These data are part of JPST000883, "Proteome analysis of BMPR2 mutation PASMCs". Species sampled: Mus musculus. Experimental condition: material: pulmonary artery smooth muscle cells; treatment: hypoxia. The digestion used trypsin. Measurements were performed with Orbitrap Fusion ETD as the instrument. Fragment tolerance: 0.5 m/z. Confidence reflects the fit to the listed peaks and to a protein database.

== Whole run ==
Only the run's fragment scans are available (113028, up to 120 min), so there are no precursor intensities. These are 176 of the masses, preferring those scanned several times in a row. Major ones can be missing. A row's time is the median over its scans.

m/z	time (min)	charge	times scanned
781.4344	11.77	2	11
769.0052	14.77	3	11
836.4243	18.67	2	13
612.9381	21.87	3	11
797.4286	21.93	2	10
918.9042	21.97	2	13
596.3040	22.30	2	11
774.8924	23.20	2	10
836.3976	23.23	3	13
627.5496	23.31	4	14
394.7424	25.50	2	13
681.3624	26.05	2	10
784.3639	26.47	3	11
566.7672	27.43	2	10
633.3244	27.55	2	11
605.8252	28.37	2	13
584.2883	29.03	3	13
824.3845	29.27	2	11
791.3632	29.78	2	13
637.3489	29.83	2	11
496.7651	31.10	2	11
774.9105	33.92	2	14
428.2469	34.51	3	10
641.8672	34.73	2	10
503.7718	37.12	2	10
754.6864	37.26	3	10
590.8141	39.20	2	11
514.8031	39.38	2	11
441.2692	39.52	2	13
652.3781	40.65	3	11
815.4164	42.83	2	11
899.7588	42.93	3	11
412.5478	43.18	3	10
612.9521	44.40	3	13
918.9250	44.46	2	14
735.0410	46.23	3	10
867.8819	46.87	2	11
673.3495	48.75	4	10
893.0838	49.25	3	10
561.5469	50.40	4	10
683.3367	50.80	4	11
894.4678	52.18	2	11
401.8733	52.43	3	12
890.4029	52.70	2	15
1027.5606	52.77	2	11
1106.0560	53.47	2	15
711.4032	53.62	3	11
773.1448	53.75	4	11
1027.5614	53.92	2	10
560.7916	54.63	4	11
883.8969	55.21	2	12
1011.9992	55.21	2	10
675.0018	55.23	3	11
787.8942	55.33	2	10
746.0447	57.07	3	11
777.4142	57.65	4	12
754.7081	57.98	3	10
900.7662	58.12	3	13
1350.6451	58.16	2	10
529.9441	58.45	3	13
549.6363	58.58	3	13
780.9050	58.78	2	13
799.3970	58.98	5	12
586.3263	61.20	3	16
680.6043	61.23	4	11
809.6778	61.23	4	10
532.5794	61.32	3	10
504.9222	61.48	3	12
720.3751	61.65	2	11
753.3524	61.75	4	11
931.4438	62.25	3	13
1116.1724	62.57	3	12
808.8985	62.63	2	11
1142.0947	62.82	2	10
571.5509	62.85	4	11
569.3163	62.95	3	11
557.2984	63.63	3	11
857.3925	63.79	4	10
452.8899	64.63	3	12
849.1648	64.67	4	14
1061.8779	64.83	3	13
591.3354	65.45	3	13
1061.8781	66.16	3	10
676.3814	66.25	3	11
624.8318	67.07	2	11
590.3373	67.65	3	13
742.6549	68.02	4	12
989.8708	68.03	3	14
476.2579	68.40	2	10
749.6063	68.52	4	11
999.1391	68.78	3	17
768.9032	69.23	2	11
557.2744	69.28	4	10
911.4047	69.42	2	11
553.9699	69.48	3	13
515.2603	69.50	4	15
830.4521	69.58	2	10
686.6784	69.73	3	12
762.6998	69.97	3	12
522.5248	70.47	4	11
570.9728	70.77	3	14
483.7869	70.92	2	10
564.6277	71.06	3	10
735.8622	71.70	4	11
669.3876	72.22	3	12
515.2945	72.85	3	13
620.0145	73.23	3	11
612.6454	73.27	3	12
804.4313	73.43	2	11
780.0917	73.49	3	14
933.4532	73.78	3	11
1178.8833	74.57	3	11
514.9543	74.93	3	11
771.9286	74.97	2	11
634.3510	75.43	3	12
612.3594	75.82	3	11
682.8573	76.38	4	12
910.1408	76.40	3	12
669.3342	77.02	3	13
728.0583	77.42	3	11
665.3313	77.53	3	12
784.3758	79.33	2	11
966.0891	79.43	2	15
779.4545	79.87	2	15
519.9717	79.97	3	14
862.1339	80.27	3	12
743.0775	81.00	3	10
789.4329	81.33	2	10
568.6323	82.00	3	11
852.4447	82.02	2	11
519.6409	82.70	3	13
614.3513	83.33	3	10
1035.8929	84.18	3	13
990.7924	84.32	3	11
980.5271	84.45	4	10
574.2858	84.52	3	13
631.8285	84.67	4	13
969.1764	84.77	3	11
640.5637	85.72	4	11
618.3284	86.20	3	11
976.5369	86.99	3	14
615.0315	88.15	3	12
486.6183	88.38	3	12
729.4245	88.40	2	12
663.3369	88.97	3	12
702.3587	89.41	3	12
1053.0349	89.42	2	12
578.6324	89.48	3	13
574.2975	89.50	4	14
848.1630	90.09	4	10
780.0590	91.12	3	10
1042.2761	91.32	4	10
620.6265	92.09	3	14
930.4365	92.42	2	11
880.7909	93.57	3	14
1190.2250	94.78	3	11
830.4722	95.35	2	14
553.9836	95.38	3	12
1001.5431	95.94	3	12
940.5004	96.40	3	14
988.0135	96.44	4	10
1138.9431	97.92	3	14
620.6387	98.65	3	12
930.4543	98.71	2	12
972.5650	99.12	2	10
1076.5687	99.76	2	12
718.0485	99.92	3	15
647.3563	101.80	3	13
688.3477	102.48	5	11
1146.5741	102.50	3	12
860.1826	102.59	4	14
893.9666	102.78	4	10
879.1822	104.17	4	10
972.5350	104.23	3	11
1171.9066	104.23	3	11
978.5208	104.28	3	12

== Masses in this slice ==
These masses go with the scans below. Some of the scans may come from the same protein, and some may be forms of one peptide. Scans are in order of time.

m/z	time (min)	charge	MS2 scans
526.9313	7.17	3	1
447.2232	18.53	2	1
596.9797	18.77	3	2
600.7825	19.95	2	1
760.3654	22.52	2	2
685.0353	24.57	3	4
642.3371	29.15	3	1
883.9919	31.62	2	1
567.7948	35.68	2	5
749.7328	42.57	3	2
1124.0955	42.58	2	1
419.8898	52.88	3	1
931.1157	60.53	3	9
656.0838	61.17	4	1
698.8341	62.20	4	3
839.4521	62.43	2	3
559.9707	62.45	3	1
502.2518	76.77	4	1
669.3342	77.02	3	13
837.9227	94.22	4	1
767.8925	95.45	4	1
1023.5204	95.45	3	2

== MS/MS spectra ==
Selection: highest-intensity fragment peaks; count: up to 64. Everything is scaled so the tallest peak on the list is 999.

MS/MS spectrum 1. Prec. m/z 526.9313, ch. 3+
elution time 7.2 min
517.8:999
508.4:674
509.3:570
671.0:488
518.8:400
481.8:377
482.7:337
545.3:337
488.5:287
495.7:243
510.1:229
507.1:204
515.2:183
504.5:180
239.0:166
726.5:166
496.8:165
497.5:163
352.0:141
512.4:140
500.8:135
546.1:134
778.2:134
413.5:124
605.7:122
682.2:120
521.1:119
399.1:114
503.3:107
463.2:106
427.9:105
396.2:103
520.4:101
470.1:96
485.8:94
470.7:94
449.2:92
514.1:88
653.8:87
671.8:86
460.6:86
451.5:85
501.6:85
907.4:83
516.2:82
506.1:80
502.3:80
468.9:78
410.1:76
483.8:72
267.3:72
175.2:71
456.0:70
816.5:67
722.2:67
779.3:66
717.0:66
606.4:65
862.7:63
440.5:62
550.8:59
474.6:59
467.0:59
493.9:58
First choice: THIQEC(cam)KHPSVSR
How sure: 0.95
Close rivals: none close
From: Mucolipin-1 (Mcoln1, Q99J21)
Labelled peaks: 175.2 = y1+; 239.0 = b2+; 352.0 = b3+; 410.1 = y10+++; 449.2 = b7++; 485.8 = y8++; 517.8 = b8++; 521.1 = prec-H2O+++; 545.3 = y5+; 546.1 = y5+ isotope; 671.0 = y11++; 682.2 = y6+

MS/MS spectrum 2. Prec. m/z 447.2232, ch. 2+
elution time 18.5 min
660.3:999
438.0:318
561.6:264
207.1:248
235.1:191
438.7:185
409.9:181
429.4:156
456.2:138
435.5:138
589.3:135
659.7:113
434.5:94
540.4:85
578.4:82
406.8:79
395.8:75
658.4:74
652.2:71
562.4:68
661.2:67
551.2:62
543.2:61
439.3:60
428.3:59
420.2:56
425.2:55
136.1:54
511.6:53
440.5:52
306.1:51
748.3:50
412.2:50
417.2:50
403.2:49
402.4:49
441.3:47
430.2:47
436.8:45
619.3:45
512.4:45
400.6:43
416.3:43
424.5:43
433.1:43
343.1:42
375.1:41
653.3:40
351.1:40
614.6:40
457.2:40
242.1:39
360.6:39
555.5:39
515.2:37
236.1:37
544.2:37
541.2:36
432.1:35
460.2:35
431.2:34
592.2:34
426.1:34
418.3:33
First choice: KITISDC(cam)G
How sure: 0.99
Close rivals: none close
From: Peptidyl-prolyl cis-trans isomerase A (Ppia, P17742)
Labelled peaks: 242.1 = b2+; 343.1 = b3+; 351.1 = y3+; 409.9 = b7++; 456.2 = b4+; 457.2 = b4+ isotope; 543.2 = b5+; 551.2 = y5+; 652.2 = y6+; 653.3 = y6+ isotope; 658.4 = b6+

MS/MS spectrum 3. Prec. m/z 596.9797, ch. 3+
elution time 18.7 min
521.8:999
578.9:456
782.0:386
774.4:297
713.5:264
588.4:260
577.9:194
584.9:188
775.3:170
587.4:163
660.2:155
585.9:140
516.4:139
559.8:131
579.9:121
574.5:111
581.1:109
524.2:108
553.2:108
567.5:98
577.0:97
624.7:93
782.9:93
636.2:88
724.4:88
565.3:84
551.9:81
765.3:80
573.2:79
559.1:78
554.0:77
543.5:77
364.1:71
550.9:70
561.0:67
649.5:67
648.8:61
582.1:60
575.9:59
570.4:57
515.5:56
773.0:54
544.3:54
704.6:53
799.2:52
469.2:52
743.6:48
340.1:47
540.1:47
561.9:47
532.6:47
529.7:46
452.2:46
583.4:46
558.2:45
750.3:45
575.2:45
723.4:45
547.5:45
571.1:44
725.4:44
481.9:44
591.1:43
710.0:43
First choice: ILHESTQTDKALYNR
How sure: 0.99
Close rivals: none close
From: Monofunctional C1-tetrahydrofolate synthase, mitochondrial (Mthfd1l, Q3V3R1)
Labelled peaks: 364.1 = b3+; 452.2 = y3+; 521.8 = y13+++; 565.3 = y4+; 636.2 = y5+; 713.5 = y12++; 782.0 = y13++

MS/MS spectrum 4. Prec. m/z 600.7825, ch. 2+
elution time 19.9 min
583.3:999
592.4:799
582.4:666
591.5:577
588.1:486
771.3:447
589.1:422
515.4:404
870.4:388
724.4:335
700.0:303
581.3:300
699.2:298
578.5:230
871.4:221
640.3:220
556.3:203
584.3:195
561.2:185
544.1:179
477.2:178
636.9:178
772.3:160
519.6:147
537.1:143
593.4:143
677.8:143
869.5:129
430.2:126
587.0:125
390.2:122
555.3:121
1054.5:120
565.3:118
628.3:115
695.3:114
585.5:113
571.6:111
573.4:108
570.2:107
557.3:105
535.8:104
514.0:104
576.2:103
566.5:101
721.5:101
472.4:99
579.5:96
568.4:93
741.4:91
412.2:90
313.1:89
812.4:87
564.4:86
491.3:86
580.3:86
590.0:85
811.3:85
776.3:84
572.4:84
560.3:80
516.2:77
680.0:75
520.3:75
First choice: GSSVVMYSNEK
How sure: 0.99
Close rivals: none close
From: Sphingosine-1-phosphate lyase 1 (Sgpl1, Q8R0X7)
Labelled peaks: 313.1 = b4-H2O+; 390.2 = y3+; 412.2 = b5-H2O+; 430.2 = b5+; 477.2 = y4+; 561.2 = b6+; 591.5 = prec-H2O++; 640.3 = y5+; 724.4 = b7+; 771.3 = y6+; 772.3 = y6+ isotope; 811.3 = b8+; 870.4 = y7+; 871.4 = y7+ isotope; 1054.5 = b10+

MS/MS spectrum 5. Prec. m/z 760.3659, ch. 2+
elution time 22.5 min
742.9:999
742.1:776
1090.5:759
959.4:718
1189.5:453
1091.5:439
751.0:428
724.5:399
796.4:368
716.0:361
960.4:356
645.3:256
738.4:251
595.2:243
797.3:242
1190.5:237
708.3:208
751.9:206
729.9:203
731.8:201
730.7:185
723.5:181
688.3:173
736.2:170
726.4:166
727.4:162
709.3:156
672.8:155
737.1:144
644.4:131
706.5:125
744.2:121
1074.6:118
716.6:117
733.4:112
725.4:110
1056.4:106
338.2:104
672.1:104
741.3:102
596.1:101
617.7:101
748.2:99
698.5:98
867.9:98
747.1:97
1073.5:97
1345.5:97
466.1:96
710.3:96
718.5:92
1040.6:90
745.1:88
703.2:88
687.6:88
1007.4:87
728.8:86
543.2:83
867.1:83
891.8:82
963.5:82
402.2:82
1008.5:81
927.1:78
Relative to scan 4, the neutral mass is about 319.17 Da heavier. Moved by the same mass: that scan's y4+ to 796.4 (y6+ here), y5+ to 959.4 (y7+ here), y6+ to 1090.5 (y8+ here), y7+ to 1189.5 (y9+ here).
First choice: GSSVVMYSNEKYR
How sure: 0.99
Close rivals: none close
From: Sphingosine-1-phosphate lyase 1 (Sgpl1, Q8R0X7)
Labelled peaks: 338.2 = y2+; 402.2 = a5+; 466.1 = y3+; 543.2 = b6-H2O+; 595.2 = y4+ or y9++; 688.3 = y11++; 731.8 = y12++; 751.0 = prec-H2O++; 796.4 = y6+; 797.3 = y6+ isotope; 959.4 = y7+; 960.4 = y7+ isotope; 1090.5 = y8+; 1091.5 = y8+ isotope; 1189.5 = y9+; 1190.5 = y9+ isotope; 1345.5 = b12+

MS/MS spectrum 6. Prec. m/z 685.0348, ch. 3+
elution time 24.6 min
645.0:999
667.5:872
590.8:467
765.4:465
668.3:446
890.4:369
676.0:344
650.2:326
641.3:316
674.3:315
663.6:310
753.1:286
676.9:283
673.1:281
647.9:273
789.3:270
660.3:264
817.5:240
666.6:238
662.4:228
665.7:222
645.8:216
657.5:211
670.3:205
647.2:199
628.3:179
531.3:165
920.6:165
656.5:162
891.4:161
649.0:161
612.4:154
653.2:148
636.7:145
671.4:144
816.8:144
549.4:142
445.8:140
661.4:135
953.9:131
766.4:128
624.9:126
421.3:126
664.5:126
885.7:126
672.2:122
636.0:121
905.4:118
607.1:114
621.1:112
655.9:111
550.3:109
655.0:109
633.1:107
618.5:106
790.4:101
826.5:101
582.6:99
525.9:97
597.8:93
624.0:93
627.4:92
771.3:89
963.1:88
First choice: LGIHKTDPSTLTEEEVRK
How sure: 0.99
Close rivals: none close
From: Monofunctional C1-tetrahydrofolate synthase, mitochondrial (Mthfd1l, Q3V3R1)
Labelled peaks: 525.9 = b10++; 531.3 = y4+; 549.4 = b5+; 590.8 = y15+++; 633.1 = b12++; 645.0 = y11++; 650.2 = b6+; 660.3 = y5+; 661.4 = y5+ isotope; 765.4 = b7+; 766.4 = b7+ isotope; 771.3 = y6-H2O+; 789.3 = y6+; 790.4 = y6+ isotope; 826.5 = b15++; 890.4 = y7+; 891.4 = y7+ isotope; 953.9 = b17++

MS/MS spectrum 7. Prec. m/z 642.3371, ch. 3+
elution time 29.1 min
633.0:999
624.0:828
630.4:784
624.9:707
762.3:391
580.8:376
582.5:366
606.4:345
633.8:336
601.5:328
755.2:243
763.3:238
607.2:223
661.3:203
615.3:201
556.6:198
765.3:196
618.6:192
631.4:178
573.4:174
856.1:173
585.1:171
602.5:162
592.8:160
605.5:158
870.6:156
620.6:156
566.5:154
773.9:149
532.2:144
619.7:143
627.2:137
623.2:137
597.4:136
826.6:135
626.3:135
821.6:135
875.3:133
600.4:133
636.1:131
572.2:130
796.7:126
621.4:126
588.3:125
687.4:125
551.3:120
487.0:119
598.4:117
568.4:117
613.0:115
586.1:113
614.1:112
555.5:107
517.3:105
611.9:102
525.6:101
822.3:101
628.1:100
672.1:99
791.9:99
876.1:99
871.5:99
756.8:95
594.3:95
Compared with scan 6, this peptide measures about 128.09 Da lighter. Recurring here: scan 6's b7+, b12++ and b15++. Moved by the same mass, divided by the ion's charge: scan 6's y6+ to 661.3 (y5+ here), y7+ to 762.3 (y6+ here), y11++ to 580.8 (y10++ here).
First choice: LGIHKTDPSTLTEEEVR
How sure: 0.99
Close rivals: none close
From: Monofunctional C1-tetrahydrofolate synthase, mitochondrial (Mthfd1l, Q3V3R1)
Labelled peaks: 532.2 = y4+ or y9++; 580.8 = y10++; 582.5 = b11++; 633.0 = b12++; 661.3 = y5+; 762.3 = y6+; 763.3 = y6+ isotope; 765.3 = b7+; 821.6 = y14++; 826.6 = b15++; 875.3 = y7+

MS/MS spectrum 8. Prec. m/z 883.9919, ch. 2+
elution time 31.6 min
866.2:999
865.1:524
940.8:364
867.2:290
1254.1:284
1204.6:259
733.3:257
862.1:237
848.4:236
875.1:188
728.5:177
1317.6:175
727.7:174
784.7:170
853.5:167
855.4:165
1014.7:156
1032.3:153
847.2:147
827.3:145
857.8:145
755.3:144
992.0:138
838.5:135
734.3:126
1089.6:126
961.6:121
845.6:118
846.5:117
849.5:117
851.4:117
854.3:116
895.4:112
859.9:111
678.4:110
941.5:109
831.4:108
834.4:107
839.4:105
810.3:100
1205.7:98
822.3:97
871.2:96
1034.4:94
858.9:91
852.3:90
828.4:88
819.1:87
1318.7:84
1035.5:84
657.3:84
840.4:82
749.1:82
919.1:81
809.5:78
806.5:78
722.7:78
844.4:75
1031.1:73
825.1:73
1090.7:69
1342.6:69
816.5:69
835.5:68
First choice: AKLHIDQIDSTLKER
How sure: 0.99
Close rivals: none close
From: Vascular cell adhesion protein 1 (Vcam1, P29533)
Labelled peaks: 678.4 = b6+; 733.3 = y6+; 734.3 = y6+ isotope; 806.5 = b7+; 848.4 = y7+; 849.5 = y7+ isotope; 875.1 = prec-H2O++; 961.6 = y8+; 1034.4 = b9+; 1089.6 = y9+; 1090.7 = y9+ isotope; 1204.6 = y10+; 1205.7 = y10+ isotope; 1317.6 = y11+; 1318.7 = y11+ isotope

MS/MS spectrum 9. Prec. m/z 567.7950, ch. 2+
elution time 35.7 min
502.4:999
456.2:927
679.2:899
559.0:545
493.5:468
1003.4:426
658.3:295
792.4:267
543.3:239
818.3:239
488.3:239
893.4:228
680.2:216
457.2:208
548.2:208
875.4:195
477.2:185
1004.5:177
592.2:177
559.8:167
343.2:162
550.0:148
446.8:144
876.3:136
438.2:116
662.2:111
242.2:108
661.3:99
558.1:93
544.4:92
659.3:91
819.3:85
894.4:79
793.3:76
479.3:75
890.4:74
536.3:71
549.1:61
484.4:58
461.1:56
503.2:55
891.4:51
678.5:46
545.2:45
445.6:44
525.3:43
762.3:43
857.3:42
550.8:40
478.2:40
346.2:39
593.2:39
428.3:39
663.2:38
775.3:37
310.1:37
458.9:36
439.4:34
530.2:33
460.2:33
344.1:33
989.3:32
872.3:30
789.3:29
Relative to scan 2, this peptide measures about 241.14 Da heavier. The peaks in common include that scan's b2+, b3+, b4+, b5+ and b6+. Moved by the same mass: scan 2's y3+ to 592.2 (y5+ here), y5+ to 792.4 (y7+ here), y6+ to 893.4 (y8+ here).
First choice: KITISDC(cam)GQL
How sure: 0.99
Close rivals: none close
From: Peptidyl-prolyl cis-trans isomerase A (Ppia, P17742)
Labelled peaks: 242.2 = b2+; 343.2 = b3+; 428.3 = a4+; 438.2 = b4-H2O+ or b8++; 456.2 = b4+; 457.2 = b4+ isotope; 477.2 = y4+; 478.2 = y4+ isotope; 502.4 = b9++; 525.3 = b5-H2O+; 543.3 = b5+; 544.4 = b5+ isotope; 559.0 = prec-H2O++; 592.2 = y5+; 593.2 = y5+ isotope; 658.3 = b6+; 659.3 = b6+ isotope; 661.3 = y6-H2O+; 662.2 = y6-NH3+; 663.2 = y6-NH3+ isotope; 679.2 = y6+; 680.2 = y6+ isotope; 775.3 = y7-NH3+; 792.4 = y7+; 793.3 = y7+ isotope; 818.3 = b7+; 819.3 = b7+ isotope; 875.4 = b8+; 893.4 = y8+; 894.4 = y8+ isotope; 989.3 = y9-NH3+; 1003.4 = b9+; 1004.5 = b9+ isotope

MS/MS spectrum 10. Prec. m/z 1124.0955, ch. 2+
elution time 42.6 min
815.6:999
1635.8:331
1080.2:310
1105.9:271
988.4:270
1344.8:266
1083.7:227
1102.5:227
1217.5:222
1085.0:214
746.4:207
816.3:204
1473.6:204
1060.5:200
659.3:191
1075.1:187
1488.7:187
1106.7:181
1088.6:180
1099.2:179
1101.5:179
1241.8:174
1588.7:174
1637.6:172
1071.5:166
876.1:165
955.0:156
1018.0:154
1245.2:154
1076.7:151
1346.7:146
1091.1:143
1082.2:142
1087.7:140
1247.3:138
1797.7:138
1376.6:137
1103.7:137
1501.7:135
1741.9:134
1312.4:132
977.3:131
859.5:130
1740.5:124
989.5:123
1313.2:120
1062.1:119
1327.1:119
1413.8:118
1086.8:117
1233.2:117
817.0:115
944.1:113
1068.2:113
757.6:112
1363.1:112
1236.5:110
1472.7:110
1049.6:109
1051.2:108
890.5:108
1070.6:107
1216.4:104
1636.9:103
First choice: VIAQTVYGAKDIELSPEAQSK
How sure: 0.99
Close rivals: none close
From: Monofunctional C1-tetrahydrofolate synthase, mitochondrial (Mthfd1l, Q3V3R1)
Labelled peaks: 659.3 = y6+; 746.4 = y7+; 859.5 = y8+; 988.4 = y9+; 989.5 = y9+ isotope; 1018.0 = y19++; 1101.5 = y10+; 1216.4 = y11+; 1344.8 = y12+; 1472.7 = y14+; 1501.7 = b14+; 1588.7 = b15+; 1635.8 = y15+; 1636.9 = y15+ isotope

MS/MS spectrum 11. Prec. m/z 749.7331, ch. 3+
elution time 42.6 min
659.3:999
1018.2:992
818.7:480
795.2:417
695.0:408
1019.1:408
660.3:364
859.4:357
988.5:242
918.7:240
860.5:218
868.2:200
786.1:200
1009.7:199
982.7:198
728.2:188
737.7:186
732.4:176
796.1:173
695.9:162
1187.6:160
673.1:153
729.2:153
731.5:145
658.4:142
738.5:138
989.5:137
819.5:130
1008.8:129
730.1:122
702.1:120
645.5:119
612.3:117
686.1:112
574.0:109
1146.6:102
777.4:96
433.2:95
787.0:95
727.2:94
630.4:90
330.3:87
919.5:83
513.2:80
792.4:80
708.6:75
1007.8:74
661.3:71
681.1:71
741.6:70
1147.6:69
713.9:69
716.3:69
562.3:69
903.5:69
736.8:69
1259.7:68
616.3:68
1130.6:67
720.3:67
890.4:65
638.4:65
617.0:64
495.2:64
Same neutral mass as scan 10, in a different charge state and at about the same time. Shared peaks include that scan's y6+, y8+, y9+ and y19++.
First choice: VIAQTVYGAKDIELSPEAQSK
How sure: 0.99
Close rivals: none close
From: Monofunctional C1-tetrahydrofolate synthase, mitochondrial (Mthfd1l, Q3V3R1)
Labelled peaks: 330.3 = y6++; 433.2 = y4+; 513.2 = b5+; 562.3 = y5+; 574.0 = b11++; 612.3 = b6+; 630.4 = b12++; 659.3 = y6+; 660.3 = y6+ isotope; 673.1 = y12++; 695.0 = b13++; 708.6 = y13++; 736.8 = y14++; 786.1 = b15-H2O++; 795.2 = b15++; 818.7 = y15++; 859.4 = y8+; 860.5 = y8+ isotope; 868.2 = y16++; 903.5 = b9+; 918.7 = y17++; 982.7 = y18++; 988.5 = y9+; 989.5 = y9+ isotope; 1007.8 = b19++; 1018.2 = y19++; 1146.6 = b11+; 1147.6 = b11+ isotope; 1259.7 = b12+

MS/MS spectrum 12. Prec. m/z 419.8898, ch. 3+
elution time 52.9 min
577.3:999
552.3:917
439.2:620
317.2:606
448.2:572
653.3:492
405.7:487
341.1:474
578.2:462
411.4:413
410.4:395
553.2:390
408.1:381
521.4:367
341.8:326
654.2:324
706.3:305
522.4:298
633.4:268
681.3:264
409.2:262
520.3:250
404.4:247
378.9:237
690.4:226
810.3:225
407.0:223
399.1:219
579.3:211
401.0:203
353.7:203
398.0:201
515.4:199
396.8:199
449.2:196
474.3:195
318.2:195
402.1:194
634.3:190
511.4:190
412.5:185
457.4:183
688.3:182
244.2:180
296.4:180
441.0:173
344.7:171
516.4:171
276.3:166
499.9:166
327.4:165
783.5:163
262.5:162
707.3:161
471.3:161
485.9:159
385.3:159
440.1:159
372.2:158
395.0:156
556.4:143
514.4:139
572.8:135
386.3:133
First choice: KYFLEEMGIK
How sure: 0.99
Close rivals: none close
From: Vascular cell adhesion protein 1 (Vcam1, P29533)
Labelled peaks: 317.2 = y3+; 341.1 = b5++; 353.7 = y6++; 405.7 = b6++; 410.4 = y7++; 439.2 = b3+; 440.1 = b3+ isotope; 448.2 = y4+; 449.2 = y4+ isotope; 471.3 = b7++; 499.9 = b8++; 552.3 = b4+; 553.2 = b4+ isotope; 556.4 = b9++ or y9-H2O++; 577.3 = y5+; 578.2 = y5+ isotope; 681.3 = b5+; 706.3 = y6+; 707.3 = y6+ isotope; 810.3 = b6+

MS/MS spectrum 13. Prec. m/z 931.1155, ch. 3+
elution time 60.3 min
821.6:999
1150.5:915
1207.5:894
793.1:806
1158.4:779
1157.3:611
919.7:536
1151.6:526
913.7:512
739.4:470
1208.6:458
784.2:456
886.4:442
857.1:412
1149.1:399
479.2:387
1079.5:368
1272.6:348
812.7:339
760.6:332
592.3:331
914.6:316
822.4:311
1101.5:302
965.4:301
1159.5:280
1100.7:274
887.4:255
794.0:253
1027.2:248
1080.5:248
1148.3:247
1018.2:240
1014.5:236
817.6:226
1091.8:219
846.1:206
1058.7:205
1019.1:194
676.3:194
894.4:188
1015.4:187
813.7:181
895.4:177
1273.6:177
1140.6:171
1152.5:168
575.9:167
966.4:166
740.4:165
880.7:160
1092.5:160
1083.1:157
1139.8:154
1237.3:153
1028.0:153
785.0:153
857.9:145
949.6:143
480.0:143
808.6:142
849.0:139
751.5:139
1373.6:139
First choice: HTGPGILSMANAGPNTNGSQFFIC(cam)TAK
How sure: 0.99
Close rivals: none close
From: Peptidyl-prolyl cis-trans isomerase A (Ppia, P17742)
Labelled peaks: 479.2 = y4+; 480.0 = y4+ isotope; 575.9 = b12++; 592.3 = y5+; 676.3 = b7+; 739.4 = y6+; 740.4 = y6+ isotope; 751.5 = b16-H2O++; 760.6 = b16++; 793.1 = y14++; 817.6 = b17++; 821.6 = y15++; 846.1 = b18++; 857.1 = y16++; 886.4 = y7+; 887.4 = y7+ isotope; 894.4 = b9+; 913.7 = y17++; 949.6 = y18++; 965.4 = b10+; 966.4 = b10+ isotope; 1014.5 = y8+; 1015.4 = y8+ isotope; 1027.2 = b21++; 1058.7 = y20++; 1079.5 = b11+; 1080.5 = b11+ isotope; 1100.7 = b22++; 1101.5 = y9+; 1140.6 = y10-H2O+; 1150.5 = b12+; 1151.6 = b12+ isotope; 1157.3 = b23++; 1158.4 = y10+; 1159.5 = y10+ isotope; 1207.5 = b13+; 1208.6 = b13+ isotope; 1237.3 = b24++; 1272.6 = y11+; 1273.6 = y11+ isotope; 1373.6 = y12+

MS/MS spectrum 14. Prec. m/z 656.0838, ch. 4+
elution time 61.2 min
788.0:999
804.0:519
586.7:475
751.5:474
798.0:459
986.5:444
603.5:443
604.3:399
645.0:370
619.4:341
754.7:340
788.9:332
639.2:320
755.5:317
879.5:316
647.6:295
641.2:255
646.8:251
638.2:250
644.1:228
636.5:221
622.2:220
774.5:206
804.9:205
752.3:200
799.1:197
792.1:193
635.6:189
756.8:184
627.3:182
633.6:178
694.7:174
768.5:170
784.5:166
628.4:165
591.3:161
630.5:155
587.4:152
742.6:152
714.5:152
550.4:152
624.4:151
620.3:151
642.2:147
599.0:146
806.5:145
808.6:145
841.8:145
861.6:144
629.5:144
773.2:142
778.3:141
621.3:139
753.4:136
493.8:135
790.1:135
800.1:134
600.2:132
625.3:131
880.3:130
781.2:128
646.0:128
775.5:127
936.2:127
First choice: FLPYRDTNLGQPVIQQFEQDGR
How sure: 0.90
Close rivals: none close
From: Tissue factor (F3, P20352)
Labelled peaks: 788.0 = y20+++; 879.5 = y7+; 936.2 = b16++

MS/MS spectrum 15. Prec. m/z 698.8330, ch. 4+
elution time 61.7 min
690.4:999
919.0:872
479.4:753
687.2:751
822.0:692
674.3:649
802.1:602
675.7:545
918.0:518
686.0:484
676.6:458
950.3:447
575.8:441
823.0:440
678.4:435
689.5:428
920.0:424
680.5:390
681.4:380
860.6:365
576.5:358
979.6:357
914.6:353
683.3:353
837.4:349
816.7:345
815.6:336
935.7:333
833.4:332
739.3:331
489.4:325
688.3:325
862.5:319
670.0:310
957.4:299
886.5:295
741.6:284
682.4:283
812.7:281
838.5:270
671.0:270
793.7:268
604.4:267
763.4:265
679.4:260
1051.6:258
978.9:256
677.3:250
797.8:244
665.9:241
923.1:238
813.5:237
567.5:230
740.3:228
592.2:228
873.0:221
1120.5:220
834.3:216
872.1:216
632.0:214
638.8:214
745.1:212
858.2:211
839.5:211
Compared with scan 13, the neutral mass is about 0.98 Da heavier. The peaks in common include that scan's b12++, y4+, y5+, y6+, y7+ and y15++.
First choice: HTGPGILSMANAGPNTN(deam)GSQFFIC(cam)TAK
How sure: 0.60
Close rivals: HTGPGILSMANAGPN(deam)TNGSQFFIC(cam)TAK, probability 0.20; HTGPGILSMANAGPNTNGSQ(deam)FFIC(cam)TAK, probability 0.05
From: Peptidyl-prolyl cis-trans isomerase A (Ppia, P17742)
Labelled peaks under the best match: 479.4 = y4+; 575.8 = b12++; 592.2 = y5+; 604.4 = b13++; 739.3 = y6+; 745.1 = y13++; 763.4 = b8+; 793.7 = y14++; 822.0 = y15++; 886.5 = y7+; 914.6 = y17++; 950.3 = y18++; 1051.6 = a11+

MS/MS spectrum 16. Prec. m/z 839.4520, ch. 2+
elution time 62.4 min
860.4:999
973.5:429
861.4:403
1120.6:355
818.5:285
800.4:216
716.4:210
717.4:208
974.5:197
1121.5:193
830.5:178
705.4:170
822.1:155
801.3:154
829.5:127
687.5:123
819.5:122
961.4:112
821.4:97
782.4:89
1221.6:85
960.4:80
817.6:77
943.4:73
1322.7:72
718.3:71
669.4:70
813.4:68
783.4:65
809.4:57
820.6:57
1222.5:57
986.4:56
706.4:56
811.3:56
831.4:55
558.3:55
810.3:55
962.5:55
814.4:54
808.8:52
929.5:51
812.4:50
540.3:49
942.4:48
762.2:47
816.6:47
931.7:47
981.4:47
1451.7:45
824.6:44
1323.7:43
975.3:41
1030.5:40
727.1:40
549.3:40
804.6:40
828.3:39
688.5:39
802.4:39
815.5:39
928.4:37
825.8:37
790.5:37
First choice: ILETTFIPTIEDTGK
How sure: 0.99
Close rivals: none close
From: Vascular cell adhesion protein 1 (Vcam1, P29533)
Labelled peaks: 540.3 = b5-H2O+; 549.3 = y5+; 558.3 = b5+; 687.5 = b6-H2O+; 688.5 = b6-H2O+ isotope; 705.4 = b6+; 706.4 = b6+ isotope; 790.5 = a7+; 800.4 = b7-H2O+; 818.5 = b7+; 819.5 = b7+ isotope; 830.5 = prec-H2O++; 860.4 = y8+; 861.4 = y8+ isotope; 973.5 = y9+; 974.5 = y9+ isotope; 1120.6 = y10+; 1121.5 = y10+ isotope; 1221.6 = y11+; 1222.5 = y11+ isotope; 1322.7 = y12+; 1323.7 = y12+ isotope; 1451.7 = y13+

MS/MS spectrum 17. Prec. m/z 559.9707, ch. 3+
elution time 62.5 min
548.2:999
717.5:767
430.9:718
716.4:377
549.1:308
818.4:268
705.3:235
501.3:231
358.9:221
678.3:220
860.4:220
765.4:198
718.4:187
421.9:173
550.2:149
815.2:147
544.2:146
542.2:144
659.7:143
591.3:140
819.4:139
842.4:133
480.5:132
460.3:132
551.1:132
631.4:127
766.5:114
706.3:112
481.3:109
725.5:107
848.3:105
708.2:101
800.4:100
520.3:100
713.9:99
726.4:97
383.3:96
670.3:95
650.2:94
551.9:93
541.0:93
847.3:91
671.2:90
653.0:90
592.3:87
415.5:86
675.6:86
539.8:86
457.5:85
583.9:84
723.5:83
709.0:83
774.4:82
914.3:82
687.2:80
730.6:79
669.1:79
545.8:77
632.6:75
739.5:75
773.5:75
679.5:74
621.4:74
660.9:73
Same neutral mass as scan 16, at another charge and at about the same time. Recurring here: scan 16's b6+, b7+ and y8+.
First choice: ILETTFIPTIEDTGK
How sure: 0.90
Close rivals: none close
From: Vascular cell adhesion protein 1 (Vcam1, P29533)
Labelled peaks: 430.9 = y8++; 705.3 = b6+; 706.3 = b6+ isotope; 717.5 = y13-H2O++; 818.4 = b7+; 819.4 = b7+ isotope; 860.4 = y8+

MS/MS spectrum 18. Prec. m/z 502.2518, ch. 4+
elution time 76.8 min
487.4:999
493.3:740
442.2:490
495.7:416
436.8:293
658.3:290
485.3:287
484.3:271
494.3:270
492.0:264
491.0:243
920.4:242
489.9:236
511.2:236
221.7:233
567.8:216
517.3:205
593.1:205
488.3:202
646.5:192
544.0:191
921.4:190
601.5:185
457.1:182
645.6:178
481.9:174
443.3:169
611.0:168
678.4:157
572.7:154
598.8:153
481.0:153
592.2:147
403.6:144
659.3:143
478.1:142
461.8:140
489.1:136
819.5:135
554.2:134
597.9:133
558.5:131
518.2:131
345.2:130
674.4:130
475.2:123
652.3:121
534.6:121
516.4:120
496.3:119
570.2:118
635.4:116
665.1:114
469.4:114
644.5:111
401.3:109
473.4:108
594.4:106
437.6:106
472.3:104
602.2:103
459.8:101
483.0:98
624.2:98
First choice: VNPTVFFDITADDEPLGR
How sure: 0.99
Close rivals: none close
From: Peptidyl-prolyl cis-trans isomerase A (Ppia, P17742)
Labelled peaks: 345.2 = y3+; 442.2 = y4+; 443.3 = y4+ isotope; 487.4 = y9++; 493.3 = b5-H2O+; 494.3 = b5-H2O+ isotope; 511.2 = b5+; 517.3 = b9++; 544.0 = y10++; 567.8 = b10++; 601.5 = y11++; 658.3 = b6+; 659.3 = b6+ isotope; 920.4 = b8+

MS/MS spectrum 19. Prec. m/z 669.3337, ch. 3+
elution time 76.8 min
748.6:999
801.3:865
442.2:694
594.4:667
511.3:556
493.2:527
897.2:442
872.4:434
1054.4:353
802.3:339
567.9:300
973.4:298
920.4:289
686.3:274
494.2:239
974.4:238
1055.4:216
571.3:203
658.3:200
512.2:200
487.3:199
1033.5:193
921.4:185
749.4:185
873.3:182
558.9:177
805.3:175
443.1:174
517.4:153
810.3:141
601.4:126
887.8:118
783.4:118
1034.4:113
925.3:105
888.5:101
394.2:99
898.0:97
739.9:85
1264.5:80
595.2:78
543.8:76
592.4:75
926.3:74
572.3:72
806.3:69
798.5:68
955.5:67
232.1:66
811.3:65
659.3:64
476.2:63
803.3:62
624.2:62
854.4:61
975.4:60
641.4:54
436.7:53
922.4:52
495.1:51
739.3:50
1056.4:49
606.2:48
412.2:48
Same neutral mass as scan 18, at another charge and at about the same time. Recurring here: that scan's b6+, b8+, b9++, b10++, y4+, y9++, y10++ and y11++.
First choice: VNPTVFFDITADDEPLGR
How sure: 0.99
Close rivals: none close
From: Peptidyl-prolyl cis-trans isomerase A (Ppia, P17742)
Labelled peaks: 232.1 = y2+; 412.2 = b4+; 436.7 = y8++; 442.2 = y4+; 443.1 = y4+ isotope; 487.3 = y9++; 493.2 = b5-H2O+; 511.3 = b5+; 512.2 = b5+ isotope; 517.4 = b9++; 543.8 = y10++; 558.9 = b10-H2O++; 567.9 = b10++; 571.3 = y5+; 572.3 = y5+ isotope; 592.4 = y11-H2O++; 594.4 = b11-H2O++; 601.4 = y11++; 641.4 = b6-NH3+; 658.3 = b6+; 659.3 = b6+ isotope; 686.3 = y6+; 739.3 = y13-H2O++; 748.6 = y13++; 801.3 = y7+; 802.3 = y7+ isotope; 805.3 = b7+; 806.3 = b7+ isotope; 854.4 = y8-H2O+; 872.4 = y8+; 873.3 = y8+ isotope; 887.8 = b16++ or y16-H2O++; 897.2 = y16++; 920.4 = b8+; 921.4 = b8+ isotope; 955.5 = y9-H2O+; 973.4 = y9+; 1033.5 = b9+; 1034.4 = b9+ isotope

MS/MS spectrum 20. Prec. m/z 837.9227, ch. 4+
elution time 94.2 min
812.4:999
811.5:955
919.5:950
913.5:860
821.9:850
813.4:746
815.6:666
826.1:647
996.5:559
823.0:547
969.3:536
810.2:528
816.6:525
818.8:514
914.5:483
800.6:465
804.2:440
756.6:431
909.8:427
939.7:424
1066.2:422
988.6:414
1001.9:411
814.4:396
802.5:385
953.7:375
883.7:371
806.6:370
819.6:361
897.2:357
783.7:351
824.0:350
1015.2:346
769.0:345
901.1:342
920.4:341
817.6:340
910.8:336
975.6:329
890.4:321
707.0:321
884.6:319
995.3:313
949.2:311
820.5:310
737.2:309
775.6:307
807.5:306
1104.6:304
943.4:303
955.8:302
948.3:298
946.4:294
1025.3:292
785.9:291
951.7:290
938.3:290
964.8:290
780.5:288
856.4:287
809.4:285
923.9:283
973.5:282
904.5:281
First choice: SSQPEALVSLTNNAVAFAPLQTLTDEEIMMK
How sure: 0.60
Close rivals: none close
From: Short/branched chain specific acyl-CoA dehydrogenase, mitochondrial (Acadsb, Q9DBL1), if the peptide is right
Labelled peaks: 756.6 = b15++; 780.5 = y6+; 812.4 = b8+; 856.4 = b17-H2O++; 901.1 = b18++; 919.5 = y16++; 969.3 = y17++; 996.5 = y8+

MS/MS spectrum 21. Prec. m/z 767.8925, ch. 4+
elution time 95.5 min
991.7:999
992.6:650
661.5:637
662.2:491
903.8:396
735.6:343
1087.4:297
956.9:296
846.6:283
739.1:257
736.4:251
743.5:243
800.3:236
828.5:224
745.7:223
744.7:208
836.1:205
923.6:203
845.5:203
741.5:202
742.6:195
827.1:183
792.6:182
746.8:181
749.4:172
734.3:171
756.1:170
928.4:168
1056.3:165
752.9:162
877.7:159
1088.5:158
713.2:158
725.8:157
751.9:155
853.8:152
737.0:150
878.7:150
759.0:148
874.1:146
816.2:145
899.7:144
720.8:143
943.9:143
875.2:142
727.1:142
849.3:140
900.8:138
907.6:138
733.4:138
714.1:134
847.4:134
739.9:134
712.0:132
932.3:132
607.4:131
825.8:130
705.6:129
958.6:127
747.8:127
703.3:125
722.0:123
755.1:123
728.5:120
First choice: APALGGSFSGLEPMGLLWAMEPERPLWR
How sure: 0.90
Close rivals: none close
From: Acyl-coenzyme A thioesterase 2, mitochondrial (Acot2, Q9QYR9)
Labelled peaks: 661.5 = y16+++; 743.5 = b16++; 845.5 = b10+; 877.7 = y14++; 958.6 = b11+; 991.7 = y16++; 1056.3 = y17++; 1087.4 = b12+; 1088.5 = b12+ isotope

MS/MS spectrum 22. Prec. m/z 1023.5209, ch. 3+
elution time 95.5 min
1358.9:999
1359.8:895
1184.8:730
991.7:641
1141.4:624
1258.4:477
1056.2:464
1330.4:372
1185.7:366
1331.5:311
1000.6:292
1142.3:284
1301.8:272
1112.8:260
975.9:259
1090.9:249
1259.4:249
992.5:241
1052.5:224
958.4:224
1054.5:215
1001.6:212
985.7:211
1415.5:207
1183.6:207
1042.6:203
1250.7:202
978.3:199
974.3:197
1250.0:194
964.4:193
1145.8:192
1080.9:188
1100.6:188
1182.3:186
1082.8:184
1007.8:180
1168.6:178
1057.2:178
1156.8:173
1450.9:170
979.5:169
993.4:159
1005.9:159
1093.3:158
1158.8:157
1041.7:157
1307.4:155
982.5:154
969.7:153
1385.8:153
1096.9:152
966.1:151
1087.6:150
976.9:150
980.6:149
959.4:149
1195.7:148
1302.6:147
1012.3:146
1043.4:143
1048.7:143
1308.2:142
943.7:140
The same neutral mass as scan 21, at another charge and at about the same time. Shared peaks include that scan's b11+, b12+, y16++ and y17++.
First choice: APALGGSFSGLEPMGLLWAMEPERPLWR
How sure: 0.90
Close rivals: none close
From: Acyl-coenzyme A thioesterase 2, mitochondrial (Acot2, Q9QYR9)
Labelled peaks: 958.4 = b11+; 959.4 = b11+ isotope; 991.7 = y16++; 1056.2 = y17++; 1087.6 = b12+; 1112.8 = y18++; 1141.4 = y19++; 1184.8 = y20++; 1258.4 = y21++; 1301.8 = y22++; 1330.4 = y23++; 1358.9 = y24++; 1415.5 = y25++; 1450.9 = y26++

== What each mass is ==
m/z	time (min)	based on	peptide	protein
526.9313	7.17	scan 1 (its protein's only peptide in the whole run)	THIQEC(cam)KHPSVSR	Mcoln1 (rests on one peptide)
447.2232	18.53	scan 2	KITISDC(cam)G	Ppia
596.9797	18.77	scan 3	ILHESTQTDKALYNR	Mthfd1l
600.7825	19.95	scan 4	GSSVVMYSNEK	Sgpl1
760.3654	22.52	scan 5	GSSVVMYSNEKYR	Sgpl1
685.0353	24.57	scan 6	LGIHKTDPSTLTEEEVRK	Mthfd1l
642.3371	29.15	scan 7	LGIHKTDPSTLTEEEVR	Mthfd1l
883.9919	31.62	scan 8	AKLHIDQIDSTLKER	Vcam1
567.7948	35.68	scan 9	KITISDC(cam)GQL	Ppia
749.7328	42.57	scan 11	VIAQTVYGAKDIELSPEAQSK	Mthfd1l
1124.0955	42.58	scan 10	VIAQTVYGAKDIELSPEAQSK	Mthfd1l
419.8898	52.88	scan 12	KYFLEEMGIK	Vcam1
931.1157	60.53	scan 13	HTGPGILSMANAGPNTNGSQFFIC(cam)TAK	Ppia
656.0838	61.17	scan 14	FLPYRDTNLGQPVIQQFEQDGR	F3
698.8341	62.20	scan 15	HTGPGILSMANAGPNTN(deam)GSQFFIC(cam)TAK (site uncertain)	Ppia
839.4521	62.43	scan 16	ILETTFIPTIEDTGK	Vcam1
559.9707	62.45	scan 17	ILETTFIPTIEDTGK	Vcam1
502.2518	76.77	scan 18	VNPTVFFDITADDEPLGR	Ppia
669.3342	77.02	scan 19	VNPTVFFDITADDEPLGR	Ppia
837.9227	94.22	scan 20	SSQPEALVSLTNNAVAFAPLQTLTDEEIMMK (uncertain)	Acadsb, if the peptide is right
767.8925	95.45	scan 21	APALGGSFSGLEPMGLLWAMEPERPLWR	Acot2
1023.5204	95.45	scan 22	APALGGSFSGLEPMGLLWAMEPERPLWR	Acot2

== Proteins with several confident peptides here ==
- Scans 2, 9, 13, 15, 18 and 19: 4 peptides of Peptidyl-prolyl cis-trans isomerase A (Ppia, P17742). These scans cover residues 2-19, 92-118 and 155-164 of its 164 residues.
- Scans 3, 6, 7, 10 and 11: 4 peptides of Monofunctional C1-tetrahydrofolate synthase, mitochondrial (Mthfd1l, Q3V3R1). These scans cover residues 506-520, 542-559 and 870-890 of its 977 residues.
- Scans 4 and 5: 2 peptides of Sphingosine-1-phosphate lyase 1 (Sgpl1, Q8R0X7). These scans cover residues 360-372 of its 568 residues.
- Scans 8, 12, 16 and 17: 3 peptides of Vascular cell adhesion protein 1 (Vcam1, P29533). These scans cover residues 197-211, 450-459 and 465-479 of its 739 residues.